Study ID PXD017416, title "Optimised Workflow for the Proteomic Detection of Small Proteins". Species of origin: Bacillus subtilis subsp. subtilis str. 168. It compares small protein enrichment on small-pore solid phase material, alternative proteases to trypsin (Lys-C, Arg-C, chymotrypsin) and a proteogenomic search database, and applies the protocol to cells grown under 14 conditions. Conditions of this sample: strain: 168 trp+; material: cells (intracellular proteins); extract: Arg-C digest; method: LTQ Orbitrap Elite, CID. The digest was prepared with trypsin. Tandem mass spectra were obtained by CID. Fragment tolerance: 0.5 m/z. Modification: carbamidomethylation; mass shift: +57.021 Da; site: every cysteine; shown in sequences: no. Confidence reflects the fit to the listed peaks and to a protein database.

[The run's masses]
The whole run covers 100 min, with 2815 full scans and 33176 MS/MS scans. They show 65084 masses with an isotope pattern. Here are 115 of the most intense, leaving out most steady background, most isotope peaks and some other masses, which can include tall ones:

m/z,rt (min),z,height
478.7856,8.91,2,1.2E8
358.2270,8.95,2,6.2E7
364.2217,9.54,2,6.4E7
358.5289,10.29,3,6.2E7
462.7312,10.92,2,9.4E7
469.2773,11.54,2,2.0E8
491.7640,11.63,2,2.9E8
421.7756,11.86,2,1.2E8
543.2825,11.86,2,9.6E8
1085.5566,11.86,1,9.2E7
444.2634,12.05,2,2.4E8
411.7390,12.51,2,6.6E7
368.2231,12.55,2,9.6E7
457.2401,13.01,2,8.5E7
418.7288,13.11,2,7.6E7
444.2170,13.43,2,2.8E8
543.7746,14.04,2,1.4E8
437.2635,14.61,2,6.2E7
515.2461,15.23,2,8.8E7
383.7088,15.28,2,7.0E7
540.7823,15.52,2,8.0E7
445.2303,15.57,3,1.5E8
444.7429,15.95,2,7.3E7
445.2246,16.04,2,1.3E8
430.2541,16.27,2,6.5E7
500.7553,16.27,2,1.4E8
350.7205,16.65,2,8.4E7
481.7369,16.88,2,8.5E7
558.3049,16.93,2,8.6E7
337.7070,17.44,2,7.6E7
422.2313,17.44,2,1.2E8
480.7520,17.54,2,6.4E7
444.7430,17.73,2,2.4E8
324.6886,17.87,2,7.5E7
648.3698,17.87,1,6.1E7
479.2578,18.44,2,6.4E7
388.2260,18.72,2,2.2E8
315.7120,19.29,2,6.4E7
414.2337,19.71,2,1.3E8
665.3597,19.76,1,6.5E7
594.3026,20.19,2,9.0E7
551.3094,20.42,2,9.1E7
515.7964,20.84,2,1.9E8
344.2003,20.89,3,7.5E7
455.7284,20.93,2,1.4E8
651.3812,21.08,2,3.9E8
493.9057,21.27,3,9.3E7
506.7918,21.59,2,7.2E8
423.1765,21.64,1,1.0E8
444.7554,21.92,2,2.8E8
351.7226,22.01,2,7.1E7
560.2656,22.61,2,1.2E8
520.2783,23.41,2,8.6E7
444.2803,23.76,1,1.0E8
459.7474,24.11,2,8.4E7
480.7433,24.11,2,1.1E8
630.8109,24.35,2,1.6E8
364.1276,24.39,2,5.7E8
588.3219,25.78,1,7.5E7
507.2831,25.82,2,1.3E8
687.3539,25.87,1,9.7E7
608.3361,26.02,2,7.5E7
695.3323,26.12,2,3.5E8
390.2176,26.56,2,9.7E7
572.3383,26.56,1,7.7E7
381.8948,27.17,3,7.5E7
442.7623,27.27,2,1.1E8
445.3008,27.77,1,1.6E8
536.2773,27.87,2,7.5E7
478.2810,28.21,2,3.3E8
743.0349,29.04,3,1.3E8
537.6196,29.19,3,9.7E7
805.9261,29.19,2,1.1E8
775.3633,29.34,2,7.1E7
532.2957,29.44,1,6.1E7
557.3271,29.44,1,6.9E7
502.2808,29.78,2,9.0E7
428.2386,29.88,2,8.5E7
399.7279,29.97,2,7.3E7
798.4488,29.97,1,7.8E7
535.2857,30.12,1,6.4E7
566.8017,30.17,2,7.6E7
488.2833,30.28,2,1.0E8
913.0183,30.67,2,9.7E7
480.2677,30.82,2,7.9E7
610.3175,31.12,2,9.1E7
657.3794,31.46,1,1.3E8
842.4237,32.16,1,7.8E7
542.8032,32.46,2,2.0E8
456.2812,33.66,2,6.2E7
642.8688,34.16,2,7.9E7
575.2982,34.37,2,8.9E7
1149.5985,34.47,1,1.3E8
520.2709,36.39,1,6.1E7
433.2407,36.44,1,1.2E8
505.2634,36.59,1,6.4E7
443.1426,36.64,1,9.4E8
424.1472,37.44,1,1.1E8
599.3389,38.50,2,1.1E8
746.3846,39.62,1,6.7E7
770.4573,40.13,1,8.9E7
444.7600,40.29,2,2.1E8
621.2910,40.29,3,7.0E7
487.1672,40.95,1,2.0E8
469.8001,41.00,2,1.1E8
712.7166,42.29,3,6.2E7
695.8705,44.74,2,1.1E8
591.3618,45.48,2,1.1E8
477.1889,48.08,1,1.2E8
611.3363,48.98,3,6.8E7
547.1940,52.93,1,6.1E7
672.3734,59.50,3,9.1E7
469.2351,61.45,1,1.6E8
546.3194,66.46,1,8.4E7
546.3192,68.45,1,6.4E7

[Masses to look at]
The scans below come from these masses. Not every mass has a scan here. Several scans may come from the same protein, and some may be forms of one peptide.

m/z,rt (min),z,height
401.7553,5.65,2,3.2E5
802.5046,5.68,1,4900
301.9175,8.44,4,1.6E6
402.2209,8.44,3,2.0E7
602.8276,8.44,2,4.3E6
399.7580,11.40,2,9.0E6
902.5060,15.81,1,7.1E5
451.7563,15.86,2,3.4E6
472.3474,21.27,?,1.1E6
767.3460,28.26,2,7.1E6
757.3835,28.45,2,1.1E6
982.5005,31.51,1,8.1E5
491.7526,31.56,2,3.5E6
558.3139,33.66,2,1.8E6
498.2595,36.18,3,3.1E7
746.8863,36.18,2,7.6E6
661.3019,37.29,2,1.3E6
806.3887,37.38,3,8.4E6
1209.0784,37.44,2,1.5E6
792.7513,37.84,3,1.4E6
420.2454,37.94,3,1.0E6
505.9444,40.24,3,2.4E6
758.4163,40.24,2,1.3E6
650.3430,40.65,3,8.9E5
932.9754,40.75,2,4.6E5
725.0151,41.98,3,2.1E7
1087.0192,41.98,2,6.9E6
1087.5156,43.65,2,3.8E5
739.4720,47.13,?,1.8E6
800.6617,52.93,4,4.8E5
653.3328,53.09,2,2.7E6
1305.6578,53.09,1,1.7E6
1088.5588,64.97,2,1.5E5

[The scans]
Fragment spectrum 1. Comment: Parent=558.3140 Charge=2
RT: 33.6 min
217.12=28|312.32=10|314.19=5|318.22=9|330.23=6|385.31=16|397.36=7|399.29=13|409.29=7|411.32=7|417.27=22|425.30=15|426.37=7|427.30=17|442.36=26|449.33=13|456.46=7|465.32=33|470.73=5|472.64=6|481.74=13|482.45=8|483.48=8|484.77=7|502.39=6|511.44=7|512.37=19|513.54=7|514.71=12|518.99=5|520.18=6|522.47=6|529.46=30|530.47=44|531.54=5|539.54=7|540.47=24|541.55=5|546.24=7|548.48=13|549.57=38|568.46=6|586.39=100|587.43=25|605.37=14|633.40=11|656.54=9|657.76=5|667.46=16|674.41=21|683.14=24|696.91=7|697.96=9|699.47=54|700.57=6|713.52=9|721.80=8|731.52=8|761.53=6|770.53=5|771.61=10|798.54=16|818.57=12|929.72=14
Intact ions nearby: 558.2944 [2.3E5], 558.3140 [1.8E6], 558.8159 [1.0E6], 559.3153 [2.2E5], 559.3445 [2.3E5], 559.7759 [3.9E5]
Annotation: b_3 (318.22); y_3 (385.31); b_4-H2O (399.29); b_4 (417.27); y_4-NH3 (425.30); y_4 (442.36); y_9²⁺ (465.32); a_5 (502.39); y_5-H2O (511.44); b_5-H2O or y_5-NH3 (512.37); y_5 (529.46); b_5 (530.47); b_5 iso1 (531.54); precursor-H2O²⁺ (549.57); y_6-H2O (568.46); y_6 (586.39); b_7 (674.41); y_7 (699.47); y_7 iso1 (700.57); b_8-H2O (713.52); b_8 (731.52); y_8 (798.54); y_9 (929.72)
Peptide call: SVMVLGSGPIR
Match probability: 0.99
Other possibilities: none found
Protein: Carbamoyl phosphate synthase pyrimidine-specific large chain (pyrAB, P25994)

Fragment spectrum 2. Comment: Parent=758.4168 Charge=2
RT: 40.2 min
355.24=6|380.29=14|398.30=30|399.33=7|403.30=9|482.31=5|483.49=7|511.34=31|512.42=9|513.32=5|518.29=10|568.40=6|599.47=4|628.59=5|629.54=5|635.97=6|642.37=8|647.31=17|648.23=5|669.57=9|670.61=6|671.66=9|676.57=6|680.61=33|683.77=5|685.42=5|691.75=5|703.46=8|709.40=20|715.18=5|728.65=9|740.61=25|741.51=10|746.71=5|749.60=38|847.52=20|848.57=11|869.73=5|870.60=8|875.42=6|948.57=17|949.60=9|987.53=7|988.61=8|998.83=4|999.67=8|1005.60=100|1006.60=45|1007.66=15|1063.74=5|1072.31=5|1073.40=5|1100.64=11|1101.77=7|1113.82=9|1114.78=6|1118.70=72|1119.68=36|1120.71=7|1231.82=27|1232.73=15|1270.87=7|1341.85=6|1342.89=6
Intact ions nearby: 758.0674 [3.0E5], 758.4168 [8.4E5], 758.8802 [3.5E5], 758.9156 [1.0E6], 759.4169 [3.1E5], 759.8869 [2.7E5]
Annotation: b_4-H2O (380.29); b_4 (398.30); b_4 iso1 (399.33); y_3 (403.30); a_5 (483.49); b_5 (511.34); b_5 iso1 (512.42); y_4 (518.29); b_6 (568.40); y_5 (647.31); y_5 iso1 (648.23); b_7 (669.57); b_13²⁺ or y_12-H2O²⁺ (671.66); y_12²⁺ (680.61); a_8 (728.65); precursor-H2O²⁺ (749.60); y_7 (847.52); y_7 iso1 (848.57); b_9 (869.73); y_8 (948.57); y_8 iso1 (949.60); y_9-H2O (987.53); y_9-NH3 (988.61); b_10 (998.83); y_9 (1005.60); y_9 iso1 (1006.60); y_10-H2O (1100.64); b_11 (1113.82); b_11 iso1 (1114.78); y_10 (1118.70); y_10 iso1 (1119.68); y_11 (1231.82); y_11 iso1 (1232.73)
Peptide call: GVKILGTSLEDLDR
Match probability: 0.99
Other possibilities: none found
Protein: Carbamoyl phosphate synthase pyrimidine-specific large chain (pyrAB, P25994)

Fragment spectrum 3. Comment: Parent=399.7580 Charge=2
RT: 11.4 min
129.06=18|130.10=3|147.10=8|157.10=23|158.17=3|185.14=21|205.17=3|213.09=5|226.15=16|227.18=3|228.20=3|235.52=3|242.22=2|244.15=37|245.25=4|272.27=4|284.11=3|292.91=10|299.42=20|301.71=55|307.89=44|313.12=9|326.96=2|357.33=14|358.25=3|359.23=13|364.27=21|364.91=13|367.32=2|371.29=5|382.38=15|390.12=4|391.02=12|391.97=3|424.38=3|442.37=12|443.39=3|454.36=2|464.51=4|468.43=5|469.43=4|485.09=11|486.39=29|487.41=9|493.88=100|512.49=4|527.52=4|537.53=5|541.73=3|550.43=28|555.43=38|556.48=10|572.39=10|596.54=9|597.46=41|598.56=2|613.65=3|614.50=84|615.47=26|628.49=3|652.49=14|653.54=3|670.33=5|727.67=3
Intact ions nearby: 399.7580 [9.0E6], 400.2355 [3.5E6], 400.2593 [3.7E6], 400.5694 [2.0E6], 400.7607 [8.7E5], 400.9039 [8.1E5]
Annotation: y_1 (147.10); b_2 (185.14); y_2-H2O (226.15); y_2 (244.15); y_5²⁺ (307.89); y_3 (357.33); y_3 iso1 (358.25); y_6²⁺ (364.27); precursor-H2O²⁺ (391.02); b_4-H2O (424.38); b_4 (442.37); b_4 iso1 (443.39); y_4-H2O (468.43); y_4 (486.39); y_4 iso1 (487.41); b_5 (555.43); b_5 iso1 (556.48); y_5-NH3 (597.46); y_5-NH3 iso1 (598.56); y_5 (614.50); y_5 iso1 (615.47); b_6 (652.49); b_6 iso1 (653.54)
Peptide call: ALKEIPK
Match probability: 0.99
Other possibilities: none found
Protein: Dihydrolipoyl dehydrogenase (pdhD, P21880)

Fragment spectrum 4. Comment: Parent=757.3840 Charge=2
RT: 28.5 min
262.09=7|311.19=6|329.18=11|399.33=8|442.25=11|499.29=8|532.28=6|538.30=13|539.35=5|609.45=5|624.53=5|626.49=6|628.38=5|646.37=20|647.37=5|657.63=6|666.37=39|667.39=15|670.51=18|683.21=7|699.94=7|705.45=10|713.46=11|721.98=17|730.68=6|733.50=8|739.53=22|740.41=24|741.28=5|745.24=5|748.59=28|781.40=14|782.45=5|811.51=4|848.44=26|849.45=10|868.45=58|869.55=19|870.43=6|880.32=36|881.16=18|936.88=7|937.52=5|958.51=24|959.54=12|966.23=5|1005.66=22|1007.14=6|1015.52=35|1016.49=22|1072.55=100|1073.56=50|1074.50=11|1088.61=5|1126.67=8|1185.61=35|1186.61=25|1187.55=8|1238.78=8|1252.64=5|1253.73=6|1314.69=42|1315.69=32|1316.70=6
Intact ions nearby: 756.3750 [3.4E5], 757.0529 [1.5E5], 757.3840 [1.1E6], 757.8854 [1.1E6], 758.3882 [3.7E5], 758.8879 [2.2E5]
Annotation: y_2 (262.09); b_3-H2O (311.19); b_3 (329.18); b_4 (442.25); b_5 (499.29); y_4 (538.30); y_4 iso1 (539.35); b_6-H2O (628.38); b_6 (646.37); b_6 iso1 (647.37); y_5 (666.37); y_5 iso1 (667.39); b_12²⁺ (670.51); a_7 (705.45); y_12²⁺ (721.98); b_7 (733.50); precursor-H2O²⁺ (748.59); y_6 (781.40); y_6 iso1 (782.45); b_8 (848.44); b_8 iso1 (849.45); y_7 (868.45); y_7 iso1 (869.55); b_9-H2O (958.51); b_9-H2O iso1 (959.54); y_8 (1015.52); y_8 iso1 (1016.49); y_9 (1072.55); y_9 iso1 (1073.56); y_10 (1185.61); y_10 iso1 (1186.61); b_11 (1252.64); y_11 (1314.69); y_11 iso1 (1315.69)
Peptide call: AKELGFSDQYISR
Match probability: 0.99
Other possibilities: none found
Protein: Carbamoyl phosphate synthase pyrimidine-specific large chain (pyrAB, P25994)

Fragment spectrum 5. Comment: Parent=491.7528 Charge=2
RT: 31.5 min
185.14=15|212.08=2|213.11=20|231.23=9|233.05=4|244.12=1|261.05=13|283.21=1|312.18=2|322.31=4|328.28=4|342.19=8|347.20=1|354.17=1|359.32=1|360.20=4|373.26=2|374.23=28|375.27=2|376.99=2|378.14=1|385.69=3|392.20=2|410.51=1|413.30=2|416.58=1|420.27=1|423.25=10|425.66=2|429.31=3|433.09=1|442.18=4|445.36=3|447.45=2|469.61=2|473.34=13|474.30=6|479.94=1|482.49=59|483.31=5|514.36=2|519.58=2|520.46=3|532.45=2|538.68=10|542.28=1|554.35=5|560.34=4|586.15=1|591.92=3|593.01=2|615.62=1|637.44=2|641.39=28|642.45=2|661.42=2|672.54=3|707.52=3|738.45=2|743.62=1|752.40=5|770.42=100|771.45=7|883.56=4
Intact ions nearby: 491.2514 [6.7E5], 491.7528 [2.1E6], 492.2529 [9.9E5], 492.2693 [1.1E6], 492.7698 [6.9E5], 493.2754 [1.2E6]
Annotation: a_2 (185.14); b_2 (213.11); y_2 (322.31); b_3 (342.19); y_3 (423.25); b_4 (429.31); precursor-H2O²⁺ (482.49); y_4 (554.35); b_5 (560.34); y_5 (641.39); y_5 iso1 (642.45); y_6-H2O (752.40); y_6 (770.42); y_6 iso1 (771.45); y_7 (883.56)
Peptide call: VLESMTFR
Match probability: 0.99
Other possibilities: none found
Protein: Carbamoyl phosphate synthase pyrimidine-specific large chain (pyrAB, P25994)

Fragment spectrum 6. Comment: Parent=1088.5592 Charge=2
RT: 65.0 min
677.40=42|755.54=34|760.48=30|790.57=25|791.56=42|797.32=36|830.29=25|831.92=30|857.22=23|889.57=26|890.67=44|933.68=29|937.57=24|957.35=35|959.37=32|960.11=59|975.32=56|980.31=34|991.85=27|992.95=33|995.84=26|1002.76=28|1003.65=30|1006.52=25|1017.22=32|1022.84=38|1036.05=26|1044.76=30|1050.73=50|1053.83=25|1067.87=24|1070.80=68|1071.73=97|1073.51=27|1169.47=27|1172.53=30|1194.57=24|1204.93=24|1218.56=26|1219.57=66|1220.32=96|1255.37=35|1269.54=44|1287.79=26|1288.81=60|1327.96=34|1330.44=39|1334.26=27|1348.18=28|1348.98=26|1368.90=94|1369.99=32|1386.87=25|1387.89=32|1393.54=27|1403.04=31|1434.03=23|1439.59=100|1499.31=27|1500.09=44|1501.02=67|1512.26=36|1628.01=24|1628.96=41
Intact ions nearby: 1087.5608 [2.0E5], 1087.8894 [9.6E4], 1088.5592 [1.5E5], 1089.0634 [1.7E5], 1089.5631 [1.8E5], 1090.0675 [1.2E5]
Annotation: y_8 (677.40); y_9 (790.57); b_8 (857.22); y_10 (889.57); y_11 (1002.76); b_10 (1073.51); y_13 (1218.56); b_12 (1287.79); b_13 (1386.87); b_16 (1628.01)
Peptide call: VVGDFPIETDTLVIGAGPGGYV
Match probability: 0.85
Other possibilities: none found
Protein: Dihydrolipoyl dehydrogenase (pdhD, P21880)

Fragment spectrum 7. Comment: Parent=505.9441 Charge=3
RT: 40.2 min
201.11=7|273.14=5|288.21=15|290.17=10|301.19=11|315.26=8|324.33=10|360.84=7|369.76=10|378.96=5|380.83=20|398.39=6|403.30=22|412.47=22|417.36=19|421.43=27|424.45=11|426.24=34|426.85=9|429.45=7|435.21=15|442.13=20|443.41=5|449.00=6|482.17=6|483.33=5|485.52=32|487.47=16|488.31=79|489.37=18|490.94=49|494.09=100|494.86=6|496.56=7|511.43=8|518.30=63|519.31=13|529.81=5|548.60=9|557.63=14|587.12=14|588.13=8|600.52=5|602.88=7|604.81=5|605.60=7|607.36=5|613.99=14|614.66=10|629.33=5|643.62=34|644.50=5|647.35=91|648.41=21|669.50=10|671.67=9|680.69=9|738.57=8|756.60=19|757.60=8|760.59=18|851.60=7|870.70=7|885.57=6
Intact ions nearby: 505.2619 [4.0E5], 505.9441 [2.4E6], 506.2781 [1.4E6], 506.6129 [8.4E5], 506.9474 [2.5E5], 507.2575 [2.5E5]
Same neutral mass as scan 2, in a different charge state and at about the same time. Shared peaks include that scan's b_4, b_5, b_7, y_3, y_4, y_5 and y_12²⁺.
Annotation: y_2-NH3 (273.14); y_2 (290.17); y_5²⁺ (324.33); b_8-H2O²⁺ (369.76); b_8²⁺ (378.96); y_6²⁺ (380.83); b_4 (398.39); y_3 (403.30); y_7²⁺ (424.45); b_9-H2O²⁺ (426.24); b_9²⁺ (435.21); b_10-H2O²⁺ (490.94); b_5 (511.43); y_4 (518.30); y_4 iso1 (519.31); b_11-H2O²⁺ (548.60); b_11²⁺ (557.63); y_11-H2O²⁺ (607.36); b_12²⁺ (613.99); y_5-H2O (629.33); y_5 (647.35); y_5 iso1 (648.41); b_7 (669.50); b_13²⁺ or y_12-H2O²⁺ (671.67); y_12²⁺ (680.69); b_8 (756.60); b_8 iso1 (757.60); b_9-H2O (851.60)
Peptide call: GVKILGTSLEDLDR
Match probability: 0.90
Other possibilities: none found
Protein: Carbamoyl phosphate synthase pyrimidine-specific large chain (pyrAB, P25994)

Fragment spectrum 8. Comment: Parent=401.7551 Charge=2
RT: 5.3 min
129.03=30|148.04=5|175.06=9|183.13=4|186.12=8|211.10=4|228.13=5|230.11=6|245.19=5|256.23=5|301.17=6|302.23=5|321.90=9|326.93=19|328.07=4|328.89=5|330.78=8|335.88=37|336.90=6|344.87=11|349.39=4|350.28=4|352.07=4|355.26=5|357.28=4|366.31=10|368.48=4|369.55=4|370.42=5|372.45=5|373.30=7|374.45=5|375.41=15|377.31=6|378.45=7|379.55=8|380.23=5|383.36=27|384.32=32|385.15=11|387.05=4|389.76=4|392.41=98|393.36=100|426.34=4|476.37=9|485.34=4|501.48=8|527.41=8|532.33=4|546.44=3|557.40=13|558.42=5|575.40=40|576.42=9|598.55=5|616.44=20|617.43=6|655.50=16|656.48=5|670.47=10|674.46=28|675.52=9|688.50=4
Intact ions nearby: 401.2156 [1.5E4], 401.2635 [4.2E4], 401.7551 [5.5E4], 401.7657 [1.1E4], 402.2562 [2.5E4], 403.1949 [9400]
Annotation: y_1-H2O (129.03); b_2-NH3 (211.10); b_2 (228.13); y_3-H2O (357.28); y_3 (375.41); precursor-H2O²⁺ (392.41); b_5 (527.41); y_5-H2O (557.40); y_5 (575.40); y_5 iso1 (576.42); y_6 (674.46); y_6 iso1 (675.52)
Peptide call: KVTVVEK
Match probability: 0.95
Other possibilities: none found
Protein: Dihydrolipoyl dehydrogenase (pdhD, P21880)

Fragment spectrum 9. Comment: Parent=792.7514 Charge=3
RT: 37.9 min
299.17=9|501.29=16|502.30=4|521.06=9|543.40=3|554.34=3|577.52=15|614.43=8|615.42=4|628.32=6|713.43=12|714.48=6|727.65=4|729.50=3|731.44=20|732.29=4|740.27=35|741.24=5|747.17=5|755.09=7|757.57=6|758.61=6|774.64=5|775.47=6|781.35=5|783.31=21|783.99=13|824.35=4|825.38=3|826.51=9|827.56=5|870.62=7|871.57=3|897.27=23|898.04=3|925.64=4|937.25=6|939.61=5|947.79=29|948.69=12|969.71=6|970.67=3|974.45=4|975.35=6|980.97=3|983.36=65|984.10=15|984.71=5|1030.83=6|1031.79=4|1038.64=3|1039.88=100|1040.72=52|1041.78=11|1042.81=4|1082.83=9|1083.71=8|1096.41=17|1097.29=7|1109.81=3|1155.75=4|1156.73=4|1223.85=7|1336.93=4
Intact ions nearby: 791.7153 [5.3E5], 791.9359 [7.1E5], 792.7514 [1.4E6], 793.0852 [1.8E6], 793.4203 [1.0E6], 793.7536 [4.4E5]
Annotation: b_3 (299.17); y_8²⁺ (521.06); y_4 (554.34); y_9²⁺ (577.52); y_19³⁺ (731.44); y_12²⁺ (747.17); b_15²⁺ (774.64); y_15²⁺ (897.27); y_7-H2O (925.64); y_16²⁺ (947.79); y_17²⁺ (983.36); y_18²⁺ (1039.88); y_19²⁺ (1096.41); b_12 (1223.85); b_13 (1336.93)
Peptide call: NAIIATGSRPIELPNFKYSER
Match probability: 0.90
Other possibilities: none found
Protein: Dihydrolipoyl dehydrogenase (pdhD, P21880)

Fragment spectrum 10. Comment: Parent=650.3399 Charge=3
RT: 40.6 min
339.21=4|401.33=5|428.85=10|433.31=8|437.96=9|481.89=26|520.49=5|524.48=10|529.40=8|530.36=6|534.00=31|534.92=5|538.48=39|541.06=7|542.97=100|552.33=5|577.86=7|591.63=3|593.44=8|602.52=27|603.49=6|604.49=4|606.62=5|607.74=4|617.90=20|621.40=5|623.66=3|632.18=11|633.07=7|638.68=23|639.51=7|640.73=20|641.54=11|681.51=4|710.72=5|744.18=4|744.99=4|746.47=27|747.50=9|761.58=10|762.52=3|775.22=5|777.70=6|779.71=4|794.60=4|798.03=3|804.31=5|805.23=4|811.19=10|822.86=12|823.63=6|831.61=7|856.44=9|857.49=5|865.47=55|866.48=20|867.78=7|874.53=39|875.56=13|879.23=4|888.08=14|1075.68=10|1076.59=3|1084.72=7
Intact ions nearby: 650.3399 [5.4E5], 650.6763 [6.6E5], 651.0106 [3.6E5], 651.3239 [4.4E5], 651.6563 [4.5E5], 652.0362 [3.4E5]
Annotation: y_3 (401.33); b_8²⁺ or b_4-H2O (433.31); y_7²⁺ (437.96); b_9²⁺ (481.89); y_9-H2O²⁺ (534.00); b_10²⁺ (538.48); y_9²⁺ (542.97); b_5 (552.33); b_11-H2O²⁺ (593.44); b_11²⁺ (602.52); y_6 (746.47); y_6 iso1 (747.50); b_15²⁺ (831.61); y_7-H2O (856.44); b_8 (865.47); b_8 iso1 (866.48); y_7 (874.53); y_7 iso1 (875.56); b_16²⁺ (888.08); b_10 (1075.68); b_10 iso1 (1076.59); y_9 (1084.72)
Peptide call: SLHLTSPEPIQTDELLR
Match probability: 0.90
Other possibilities: none found
Protein: Isochorismate synthase DhbC (dhbC, P45744)

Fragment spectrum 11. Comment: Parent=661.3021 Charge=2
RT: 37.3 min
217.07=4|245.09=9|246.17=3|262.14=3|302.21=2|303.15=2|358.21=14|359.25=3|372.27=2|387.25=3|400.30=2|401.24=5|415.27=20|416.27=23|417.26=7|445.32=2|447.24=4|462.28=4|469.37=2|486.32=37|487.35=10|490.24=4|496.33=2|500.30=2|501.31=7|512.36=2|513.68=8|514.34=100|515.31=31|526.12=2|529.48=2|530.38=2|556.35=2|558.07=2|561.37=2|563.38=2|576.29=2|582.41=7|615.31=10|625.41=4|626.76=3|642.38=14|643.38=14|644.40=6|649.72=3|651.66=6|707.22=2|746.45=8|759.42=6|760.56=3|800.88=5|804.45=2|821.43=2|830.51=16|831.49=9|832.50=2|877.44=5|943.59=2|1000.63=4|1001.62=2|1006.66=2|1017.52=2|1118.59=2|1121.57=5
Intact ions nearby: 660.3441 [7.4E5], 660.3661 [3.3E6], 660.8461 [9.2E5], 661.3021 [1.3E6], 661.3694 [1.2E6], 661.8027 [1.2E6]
Annotation: y_4-NH3 (387.25); b_4 (445.32); y_5 (501.31); y_10²⁺ (561.37); b_5 (576.29); y_6 (615.31); b_6 (707.22); y_7 (746.45); b_7 (821.43); y_8 (877.44); b_9 (1017.52); b_10 (1118.59); y_10 (1121.57)
Peptide call: SLDEMMNPVTGK
Match probability: 0.90
Other possibilities: none found
Protein: Carbamoyl phosphate synthase pyrimidine-specific large chain (pyrAB, P25994)

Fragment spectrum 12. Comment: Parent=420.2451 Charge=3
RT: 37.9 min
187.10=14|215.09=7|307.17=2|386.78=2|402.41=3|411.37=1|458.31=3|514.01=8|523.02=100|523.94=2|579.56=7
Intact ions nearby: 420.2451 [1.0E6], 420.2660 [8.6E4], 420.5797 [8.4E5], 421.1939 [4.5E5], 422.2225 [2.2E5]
Annotation: a_2 (187.10); b_2 (215.09); y_9-H2O²⁺ (514.01); y_9²⁺ (523.02); y_10²⁺ (579.56)
Peptide call: TLEESLLKAVR
Match probability: 0.70
Other possibilities: none found
Protein: Carbamoyl phosphate synthase pyrimidine-specific large chain (pyrAB, P25994), if the peptide is right

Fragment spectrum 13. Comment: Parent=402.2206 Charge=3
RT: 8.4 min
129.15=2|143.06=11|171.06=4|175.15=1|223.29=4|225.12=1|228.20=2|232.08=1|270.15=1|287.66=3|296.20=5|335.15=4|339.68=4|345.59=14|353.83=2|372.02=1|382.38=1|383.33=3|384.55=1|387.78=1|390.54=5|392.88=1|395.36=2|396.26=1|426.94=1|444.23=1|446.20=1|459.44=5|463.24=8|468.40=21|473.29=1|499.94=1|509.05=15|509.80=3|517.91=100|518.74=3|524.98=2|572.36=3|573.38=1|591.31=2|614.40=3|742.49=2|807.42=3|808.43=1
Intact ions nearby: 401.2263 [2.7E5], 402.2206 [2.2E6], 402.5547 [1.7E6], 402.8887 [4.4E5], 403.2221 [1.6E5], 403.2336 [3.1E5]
Annotation: a_2 (143.06); b_2 (171.06); y_4²⁺ (296.20); y_2 (335.15); y_8³⁺ (345.59); y_9³⁺ (383.33); y_6-H2O²⁺ (395.36); y_7-H2O²⁺ (459.44); y_3 (463.24); y_7²⁺ (468.40); y_8-H2O²⁺ (509.05); y_8²⁺ (517.91); b_6 (614.40); b_7 (742.49); y_6 (807.42); y_6 iso1 (808.43)
Peptide call: GIVKTDKQCR
Match probability: 0.99
Other possibilities: none found
Protein: Dihydrolipoyl dehydrogenase (pdhD, P21880)

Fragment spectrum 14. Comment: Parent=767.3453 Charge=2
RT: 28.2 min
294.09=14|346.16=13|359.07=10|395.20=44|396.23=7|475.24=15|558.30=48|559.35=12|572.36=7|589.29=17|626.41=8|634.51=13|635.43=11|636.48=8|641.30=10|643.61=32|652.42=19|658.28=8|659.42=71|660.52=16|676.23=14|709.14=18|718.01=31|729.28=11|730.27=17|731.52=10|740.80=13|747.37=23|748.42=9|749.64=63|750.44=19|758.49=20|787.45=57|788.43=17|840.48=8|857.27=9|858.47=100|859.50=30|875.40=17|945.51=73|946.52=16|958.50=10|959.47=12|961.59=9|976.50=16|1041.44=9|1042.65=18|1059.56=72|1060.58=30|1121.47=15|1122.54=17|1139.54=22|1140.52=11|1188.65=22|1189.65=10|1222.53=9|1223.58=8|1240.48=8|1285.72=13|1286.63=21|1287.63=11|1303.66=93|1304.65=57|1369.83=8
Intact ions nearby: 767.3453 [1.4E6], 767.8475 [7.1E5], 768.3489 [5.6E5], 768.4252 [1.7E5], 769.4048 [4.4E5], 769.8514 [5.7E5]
Annotation: y_2 (294.09); b_3 (346.16); y_3 (395.20); y_3 iso1 (396.23); b_4 (475.24); y_4 (558.30); y_4 iso1 (559.35); b_5-NH3 (572.36); b_5 (589.29); y_11²⁺ (652.42); b_6-H2O (658.28); y_5 (659.42); y_5 iso1 (660.52); b_6 (676.23); y_12²⁺ (718.01); b_7-H2O (729.28); b_7-NH3 (730.27); b_7 (747.37); b_7 iso1 (748.42); precursor-H2O²⁺ (758.49); y_6 (787.45); y_6 iso1 (788.43); y_7-H2O (840.48); y_7 (858.47); y_7 iso1 (859.50); b_8 (875.40); y_8 (945.51); y_8 iso1 (946.52); b_9-H2O (958.50); b_9-NH3 (959.47); b_9 (976.50); y_9 (1059.56); y_9 iso1 (1060.58); b_10-H2O (1121.47); b_10-NH3 (1122.54); b_10 (1139.54); b_10 iso1 (1140.52); y_10 (1188.65); y_10 iso1 (1189.65); b_11-H2O (1222.53); b_11 (1240.48); y_11-NH3 (1286.63); y_11-NH3 iso1 (1287.63); y_11 (1303.66); y_11 iso1 (1304.65)
Peptide call: VMDENSAQTYTFK
Match probability: 0.99
Other possibilities: none found
Protein: Dihydrolipoyl dehydrogenase (pdhD, P21880)

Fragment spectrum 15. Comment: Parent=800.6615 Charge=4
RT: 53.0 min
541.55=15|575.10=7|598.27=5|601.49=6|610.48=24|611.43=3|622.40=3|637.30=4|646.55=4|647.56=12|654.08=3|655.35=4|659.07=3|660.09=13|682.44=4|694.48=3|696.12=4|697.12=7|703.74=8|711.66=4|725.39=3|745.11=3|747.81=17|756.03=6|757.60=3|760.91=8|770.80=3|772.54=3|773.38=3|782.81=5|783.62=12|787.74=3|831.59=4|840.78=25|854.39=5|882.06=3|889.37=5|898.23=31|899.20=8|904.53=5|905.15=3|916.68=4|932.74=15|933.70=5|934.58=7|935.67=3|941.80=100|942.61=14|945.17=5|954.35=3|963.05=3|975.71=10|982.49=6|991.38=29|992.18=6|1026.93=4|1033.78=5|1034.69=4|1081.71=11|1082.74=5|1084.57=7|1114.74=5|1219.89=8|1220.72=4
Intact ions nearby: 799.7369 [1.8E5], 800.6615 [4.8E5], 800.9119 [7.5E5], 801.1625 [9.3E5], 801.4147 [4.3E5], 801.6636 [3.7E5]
Annotation: y_9²⁺ (541.55); b_11²⁺ (610.48); y_11²⁺ (647.56); b_12²⁺ (660.09); b_13²⁺ (703.74); y_13²⁺ (747.81); b_14²⁺ (760.91); y_15²⁺ (840.78); y_16²⁺ (898.23); y_17-H2O²⁺ (932.74); b_8 (934.58); b_8 iso1 (935.67); y_17²⁺ (941.80); y_18²⁺ (991.38); b_9 (1033.78); b_9 iso1 (1034.69); y_9 (1081.71); y_9 iso1 (1082.74); b_11 (1219.89); b_11 iso1 (1220.72)
Peptide call: YLTGKEIEVDAVSDGETVVIPGIMEHIER
Match probability: 0.90
Other possibilities: none found
Protein: Carbamoyl phosphate synthase pyrimidine-specific large chain (pyrAB, P25994)

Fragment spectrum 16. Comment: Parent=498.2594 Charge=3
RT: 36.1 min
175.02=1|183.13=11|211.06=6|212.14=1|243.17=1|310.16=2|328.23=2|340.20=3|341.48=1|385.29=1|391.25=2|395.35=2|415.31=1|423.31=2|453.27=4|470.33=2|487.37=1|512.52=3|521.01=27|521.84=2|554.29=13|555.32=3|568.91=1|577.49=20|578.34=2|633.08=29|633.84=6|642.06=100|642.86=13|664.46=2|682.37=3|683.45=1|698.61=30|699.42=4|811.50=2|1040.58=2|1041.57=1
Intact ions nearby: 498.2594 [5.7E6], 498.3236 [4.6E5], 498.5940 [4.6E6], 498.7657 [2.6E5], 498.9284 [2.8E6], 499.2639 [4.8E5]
Compared with scan 9, this peptide measures about 883.48 Da lighter. Shared peaks include that scan's y_4, y_8²⁺ and y_9²⁺. Shifted by that mass: scan 9's b_12 to 340.20 (b_3 here), b_13 to 453.27 (b_4 here).
Annotation: a_2 (183.13); b_2 (211.06); b_3 (340.20); y_3 (391.25); b_4 (453.27); b_8²⁺ (470.33); y_8²⁺ (521.01); y_4 (554.29); y_4 iso1 (555.32); y_9²⁺ (577.49); y_10-H2O²⁺ (633.08); y_10²⁺ (642.06); y_5 (682.37); y_5 iso1 (683.45); y_11²⁺ (698.61); b_7 (811.50); y_8 (1040.58); y_8 iso1 (1041.57)
Peptide call: PIELPNFKYSER
Match probability: 0.99
Other possibilities: none found
Protein: Dihydrolipoyl dehydrogenase (pdhD, P21880)

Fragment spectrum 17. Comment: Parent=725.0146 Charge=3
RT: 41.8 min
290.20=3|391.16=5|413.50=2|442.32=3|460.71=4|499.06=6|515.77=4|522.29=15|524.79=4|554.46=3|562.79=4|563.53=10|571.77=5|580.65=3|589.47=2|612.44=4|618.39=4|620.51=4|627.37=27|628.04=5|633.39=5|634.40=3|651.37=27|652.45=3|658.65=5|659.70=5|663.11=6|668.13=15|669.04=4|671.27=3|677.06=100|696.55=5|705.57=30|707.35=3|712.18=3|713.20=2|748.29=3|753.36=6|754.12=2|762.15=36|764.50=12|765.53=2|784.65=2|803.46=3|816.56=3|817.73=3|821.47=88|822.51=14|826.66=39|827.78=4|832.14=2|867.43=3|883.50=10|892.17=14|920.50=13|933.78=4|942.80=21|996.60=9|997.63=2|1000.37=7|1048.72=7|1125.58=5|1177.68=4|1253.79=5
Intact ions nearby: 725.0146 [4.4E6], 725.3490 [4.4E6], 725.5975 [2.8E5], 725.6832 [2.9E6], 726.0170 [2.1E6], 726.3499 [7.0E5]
Annotation: y_2 (290.20); b_8²⁺ (442.32); y_4 (522.29); y_9²⁺ (524.79); b_10²⁺ (563.53); y_10²⁺ (589.47); b_11²⁺ (627.37); y_5-H2O (633.39); y_5 (651.37); y_5 iso1 (652.45); b_12-H2O²⁺ (668.13); b_12²⁺ (677.06); b_13²⁺ (705.57); b_14²⁺ (762.15); y_6 (764.50); y_6 iso1 (765.53); y_7-H2O (803.46); y_7 (821.47); y_7 iso1 (822.51); b_15²⁺ (826.66); b_8 (883.50); b_16²⁺ (892.17); y_8 (920.50); b_17²⁺ (942.80); b_9 (996.60); b_9 iso1 (997.63); y_9 (1048.72); b_10 (1125.58); y_10 (1177.68); b_11 (1253.79)
Peptide call: RPNTDELGLEQVGIEMTDR
Match probability: 0.90
Other possibilities: none found
Protein: Dihydrolipoyl dehydrogenase (pdhD, P21880)

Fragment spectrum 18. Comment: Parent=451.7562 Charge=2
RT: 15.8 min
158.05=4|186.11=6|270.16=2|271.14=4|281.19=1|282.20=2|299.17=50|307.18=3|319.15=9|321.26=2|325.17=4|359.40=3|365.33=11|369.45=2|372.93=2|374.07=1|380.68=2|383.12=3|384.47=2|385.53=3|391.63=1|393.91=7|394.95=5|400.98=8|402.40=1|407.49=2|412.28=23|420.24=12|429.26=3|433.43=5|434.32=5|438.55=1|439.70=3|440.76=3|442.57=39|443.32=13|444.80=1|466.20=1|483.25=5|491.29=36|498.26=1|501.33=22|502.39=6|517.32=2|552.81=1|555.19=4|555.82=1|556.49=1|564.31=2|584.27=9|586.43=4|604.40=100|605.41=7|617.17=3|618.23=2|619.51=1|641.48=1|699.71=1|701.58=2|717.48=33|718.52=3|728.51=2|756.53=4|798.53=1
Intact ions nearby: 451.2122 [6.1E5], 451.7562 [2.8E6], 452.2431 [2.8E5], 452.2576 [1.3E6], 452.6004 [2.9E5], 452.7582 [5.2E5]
Annotation: b_2 (186.11); a_3 (271.14); b_3-NH3 (282.20); b_3 (299.17); y_3 (319.15); y_7²⁺ (359.40); b_4 (412.28); y_4 (420.24); precursor-H2O²⁺ (442.57); b_5 (483.25); y_5 (491.29); b_6 (584.27); y_6-H2O (586.43); y_6 (604.40); y_6 iso1 (605.41); y_7 (717.48); y_7 iso1 (718.52)
Peptide call: NAIIATGSR
Match probability: 0.99
Other possibilities: none found
Protein: Dihydrolipoyl dehydrogenase (pdhD, P21880)

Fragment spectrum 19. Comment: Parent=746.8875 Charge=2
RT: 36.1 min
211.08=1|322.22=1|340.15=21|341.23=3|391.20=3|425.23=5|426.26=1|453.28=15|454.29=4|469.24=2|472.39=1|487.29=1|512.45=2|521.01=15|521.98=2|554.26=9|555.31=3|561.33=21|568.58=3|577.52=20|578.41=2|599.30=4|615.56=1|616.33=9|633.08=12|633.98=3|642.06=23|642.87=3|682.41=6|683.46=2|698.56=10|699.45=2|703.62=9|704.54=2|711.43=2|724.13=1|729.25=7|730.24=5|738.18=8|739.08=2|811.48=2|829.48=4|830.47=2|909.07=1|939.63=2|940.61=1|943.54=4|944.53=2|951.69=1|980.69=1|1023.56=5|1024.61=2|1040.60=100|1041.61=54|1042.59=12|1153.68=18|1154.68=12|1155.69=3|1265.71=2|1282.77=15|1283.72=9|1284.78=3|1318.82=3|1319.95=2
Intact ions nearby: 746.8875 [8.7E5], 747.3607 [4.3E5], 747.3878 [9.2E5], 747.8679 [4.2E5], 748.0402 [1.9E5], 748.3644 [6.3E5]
The same neutral mass as scan 16, at another charge and at about the same time. Shared peaks include that scan's y_3, y_4, y_5, y_8, y_8²⁺, y_9²⁺, y_10²⁺ and y_11²⁺.
Annotation: b_3-H2O (322.22); b_3 (340.15); y_3 (391.20); a_4 (425.23); b_4 (453.28); b_4 iso1 (454.29); y_8²⁺ (521.01); y_4 (554.26); y_4 iso1 (555.31); y_9²⁺ (577.52); y_10-H2O²⁺ (633.08); y_10²⁺ (642.06); y_5 (682.41); y_5 iso1 (683.46); y_11²⁺ (698.56); precursor-H2O²⁺ (738.18); y_6 (829.48); y_6 iso1 (830.47); b_8 (939.63); b_8 iso1 (940.61); y_7 (943.54); y_7 iso1 (944.53); y_8-NH3 (1023.56); y_8-NH3 iso1 (1024.61); y_8 (1040.60); y_8 iso1 (1041.61); y_9 (1153.68); y_9 iso1 (1154.68); y_10 (1282.77); y_10 iso1 (1283.72); b_11 (1318.82); b_11 iso1 (1319.95)
Peptide call: PIELPNFKYSER
Match probability: 0.99
Other possibilities: none found
Protein: Dihydrolipoyl dehydrogenase (pdhD, P21880)

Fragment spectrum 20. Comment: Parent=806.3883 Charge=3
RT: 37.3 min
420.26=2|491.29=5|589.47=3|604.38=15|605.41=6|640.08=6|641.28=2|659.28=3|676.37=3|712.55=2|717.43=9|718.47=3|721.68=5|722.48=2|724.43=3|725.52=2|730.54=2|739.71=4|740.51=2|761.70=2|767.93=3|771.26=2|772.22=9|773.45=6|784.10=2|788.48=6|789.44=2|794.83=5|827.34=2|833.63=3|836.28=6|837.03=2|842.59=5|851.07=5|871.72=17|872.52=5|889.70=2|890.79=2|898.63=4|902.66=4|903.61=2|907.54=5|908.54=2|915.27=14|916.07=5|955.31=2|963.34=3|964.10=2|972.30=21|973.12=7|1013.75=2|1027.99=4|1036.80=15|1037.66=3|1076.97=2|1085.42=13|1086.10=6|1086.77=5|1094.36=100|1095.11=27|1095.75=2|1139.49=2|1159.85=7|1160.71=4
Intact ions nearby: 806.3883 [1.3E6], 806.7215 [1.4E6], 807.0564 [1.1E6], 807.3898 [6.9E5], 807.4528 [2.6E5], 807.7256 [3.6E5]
Compared with scan 18, the neutral mass is about 1514.65 Da heavier. The peaks in common include that scan's y_4, y_5, y_6 and y_7.
Annotation: y_4 (420.26); y_5 (491.29); y_6 (604.38); y_6 iso1 (605.41); y_12²⁺ (640.08); b_6-NH3 (659.28); b_6 (676.37); y_7 (717.43); y_7 iso1 (718.47); y_14²⁺ (772.22); y_8 (788.48); y_8 iso1 (789.44); b_15²⁺ (851.07); y_16²⁺ (871.72); y_9 (902.66); y_9 iso1 (903.61); b_16²⁺ (907.54); y_17²⁺ (915.27); y_18²⁺ (972.30); y_19²⁺ (1036.80); y_20-H2O²⁺ or y_20-NH3²⁺ (1085.42); y_20²⁺ (1094.36)
Peptide call: VMDENSAQTYTFKNAIIATGSR
Match probability: 0.99
Other possibilities: none found
Protein: Dihydrolipoyl dehydrogenase (pdhD, P21880)

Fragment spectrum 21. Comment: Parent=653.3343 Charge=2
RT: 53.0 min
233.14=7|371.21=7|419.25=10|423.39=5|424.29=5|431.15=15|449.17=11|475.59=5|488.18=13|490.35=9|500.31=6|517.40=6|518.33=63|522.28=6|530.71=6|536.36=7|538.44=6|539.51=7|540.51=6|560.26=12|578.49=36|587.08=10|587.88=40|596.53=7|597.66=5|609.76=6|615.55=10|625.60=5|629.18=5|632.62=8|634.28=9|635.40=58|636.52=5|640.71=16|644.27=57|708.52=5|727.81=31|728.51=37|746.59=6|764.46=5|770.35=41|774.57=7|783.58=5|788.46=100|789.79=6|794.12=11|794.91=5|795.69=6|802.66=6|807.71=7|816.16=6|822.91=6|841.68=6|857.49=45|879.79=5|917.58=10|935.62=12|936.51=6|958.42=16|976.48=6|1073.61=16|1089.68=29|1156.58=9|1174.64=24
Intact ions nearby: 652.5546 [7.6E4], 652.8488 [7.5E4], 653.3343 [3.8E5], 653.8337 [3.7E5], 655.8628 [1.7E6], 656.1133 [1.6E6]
Annotation: y_2 (233.14); b_4 (371.21); y_4 (449.17); a_5 (490.35); b_5-H2O (500.31); b_5 (518.33); y_5-H2O (560.26); y_5 (578.49); precursor-H2O²⁺ (644.27); b_7 (728.51); y_7 (788.46); b_8 (857.49); y_8-H2O (917.58); y_8 (935.62); y_8 iso1 (936.51); b_9 (958.42); b_10 (1073.61); y_10-H2O (1089.68); b_11-H2O (1156.58); b_11 (1174.64)
Peptide call: VVGDFPIETDTL
Match probability: 0.99
Other possibilities: none found
Protein: Dihydrolipoyl dehydrogenase (pdhD, P21880)

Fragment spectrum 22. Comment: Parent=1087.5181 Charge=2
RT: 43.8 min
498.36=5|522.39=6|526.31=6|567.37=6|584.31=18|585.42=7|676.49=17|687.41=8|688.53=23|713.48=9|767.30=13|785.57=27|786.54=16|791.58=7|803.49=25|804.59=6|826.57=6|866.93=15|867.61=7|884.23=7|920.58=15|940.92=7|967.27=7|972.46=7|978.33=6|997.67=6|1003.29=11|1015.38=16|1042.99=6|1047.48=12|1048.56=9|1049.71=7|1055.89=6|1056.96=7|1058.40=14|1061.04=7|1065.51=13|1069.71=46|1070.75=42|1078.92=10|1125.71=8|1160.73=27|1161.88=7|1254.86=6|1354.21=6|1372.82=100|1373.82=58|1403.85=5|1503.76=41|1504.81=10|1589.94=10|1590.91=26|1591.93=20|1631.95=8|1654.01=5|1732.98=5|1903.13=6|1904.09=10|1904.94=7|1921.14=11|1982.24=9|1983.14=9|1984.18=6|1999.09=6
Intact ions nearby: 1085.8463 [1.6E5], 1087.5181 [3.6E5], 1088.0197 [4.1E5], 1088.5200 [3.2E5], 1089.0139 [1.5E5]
Annotation: y_4 (522.39); b_5-NH3 (567.37); b_5 (584.31); b_5 iso1 (585.42); b_6 (713.48); y_7-H2O (803.49); b_7 (826.57); y_8 (920.58); precursor-H2O²⁺ (1078.92); b_10 (1125.71); y_10-H2O (1160.73); y_10-H2O iso1 (1161.88); b_11 (1254.86); y_14 (1590.91); y_14 iso1 (1591.93); y_17-H2O (1903.13); y_17-NH3 (1904.09); y_17-NH3 iso1 (1904.94); y_17 (1921.14)
Peptide call: RPNTDELGLEQ(deam)VGIEMTDR
Match probability: 0.40
Other possibilities: RPNTDELGLEQVGIEMTDR selected as M+1 0.25
A deamidated peptide is hard to tell from a heavier isotope of the unmodified one.
Protein: Dihydrolipoyl dehydrogenase (pdhD, P21880), if the peptide is right

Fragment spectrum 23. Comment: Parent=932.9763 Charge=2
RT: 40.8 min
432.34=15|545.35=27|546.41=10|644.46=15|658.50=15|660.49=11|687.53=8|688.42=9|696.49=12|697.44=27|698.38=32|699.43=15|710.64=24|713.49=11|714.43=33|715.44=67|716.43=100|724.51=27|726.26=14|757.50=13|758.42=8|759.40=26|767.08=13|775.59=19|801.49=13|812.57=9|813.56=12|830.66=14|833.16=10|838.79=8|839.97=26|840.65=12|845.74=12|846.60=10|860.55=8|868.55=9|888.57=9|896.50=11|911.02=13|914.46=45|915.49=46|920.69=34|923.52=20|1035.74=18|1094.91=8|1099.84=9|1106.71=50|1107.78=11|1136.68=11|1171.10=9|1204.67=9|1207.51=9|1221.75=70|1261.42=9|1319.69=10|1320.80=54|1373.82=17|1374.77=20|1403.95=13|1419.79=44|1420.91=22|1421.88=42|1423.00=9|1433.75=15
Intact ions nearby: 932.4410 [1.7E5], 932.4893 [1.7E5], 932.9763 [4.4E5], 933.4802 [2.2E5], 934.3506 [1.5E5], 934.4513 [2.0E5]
Annotation: y_4 (432.34); b_5 or y_5 (545.35); b_6 (644.46); y_6 (658.50); y_7 (757.50); y_7 iso1 (758.42); b_7 (759.40); y_14²⁺ (775.59); y_8 (920.69); y_9 (1035.74); y_10 (1106.71); y_10 iso1 (1107.78); y_11-NH3 (1204.67); b_11 (1207.51); y_11 (1221.75); y_12 (1320.80); y_13 (1421.88); y_13 iso1 (1423.00); b_13 (1433.75)
Peptide call: GEEKTVDADYVLITVGR
Match probability: 0.99
Other possibilities: none found
Protein: Dihydrolipoyl dehydrogenase (pdhD, P21880)

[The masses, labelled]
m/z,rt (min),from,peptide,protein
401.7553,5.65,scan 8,KVTVVEK,pdhD
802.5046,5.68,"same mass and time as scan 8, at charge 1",KVTVVEK,pdhD
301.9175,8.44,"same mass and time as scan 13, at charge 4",GIVKTDKQCR,pdhD
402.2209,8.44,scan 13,GIVKTDKQCR,pdhD
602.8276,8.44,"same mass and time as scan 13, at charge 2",GIVKTDKQCR,pdhD
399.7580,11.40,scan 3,ALKEIPK,pdhD
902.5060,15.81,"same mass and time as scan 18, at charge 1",NAIIATGSR,pdhD
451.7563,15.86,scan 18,NAIIATGSR,pdhD
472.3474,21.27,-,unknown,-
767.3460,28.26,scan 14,VMDENSAQTYTFK,pdhD
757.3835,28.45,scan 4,AKELGFSDQYISR,pyrAB
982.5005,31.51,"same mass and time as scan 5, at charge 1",VLESMTFR,pyrAB
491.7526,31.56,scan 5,VLESMTFR,pyrAB
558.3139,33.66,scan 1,SVMVLGSGPIR,pyrAB
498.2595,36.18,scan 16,PIELPNFKYSER,pdhD
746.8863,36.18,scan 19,PIELPNFKYSER,pdhD
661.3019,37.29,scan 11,SLDEMMNPVTGK,pyrAB
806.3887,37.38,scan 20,VMDENSAQTYTFKNAIIATGSR,pdhD
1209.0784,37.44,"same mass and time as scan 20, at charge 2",VMDENSAQTYTFKNAIIATGSR,pdhD
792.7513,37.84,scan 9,NAIIATGSRPIELPNFKYSER,pdhD
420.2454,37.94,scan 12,TLEESLLKAVR (uncertain),"pyrAB, if the peptide is right"
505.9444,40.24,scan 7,GVKILGTSLEDLDR,pyrAB
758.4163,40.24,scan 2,GVKILGTSLEDLDR,pyrAB
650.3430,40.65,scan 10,SLHLTSPEPIQTDELLR,dhbC
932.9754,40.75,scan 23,GEEKTVDADYVLITVGR,pdhD
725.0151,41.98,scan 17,RPNTDELGLEQVGIEMTDR,pdhD
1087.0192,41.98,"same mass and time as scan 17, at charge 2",RPNTDELGLEQVGIEMTDR,pdhD
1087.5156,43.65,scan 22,RPNTDELGLEQ(deam)VGIEMTDR (only a guess),"pdhD, if the peptide is right"
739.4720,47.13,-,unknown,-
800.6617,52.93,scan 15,YLTGKEIEVDAVSDGETVVIPGIMEHIER,pyrAB
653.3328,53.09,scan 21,VVGDFPIETDTL,pdhD
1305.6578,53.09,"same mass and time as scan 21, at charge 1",VVGDFPIETDTL,pdhD
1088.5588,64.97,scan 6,VVGDFPIETDTLVIGAGPGGYV,pdhD

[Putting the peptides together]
- Scans 1, 2, 4, 5, 7, 11 and 15: 6 peptides of Carbamoyl phosphate synthase pyrimidine-specific large chain (pyrAB, P25994). These scans cover residues 330-341, 485-497, 553-563, 650-663, 747-775 and 1047-1054 of its 1071 residues. Scan 12 may belong here too.
- Scans 3, 6, 8, 9, 13, 14, 16, 17, 18, 19, 20, 21 and 23: 12 peptides of Dihydrolipoyl dehydrogenase (pdhD, P21880). These scans cover residues 2-23, 34-40, 129-162, 171-177 and 259-304 of its 470 residues. Scan 22 may belong here too.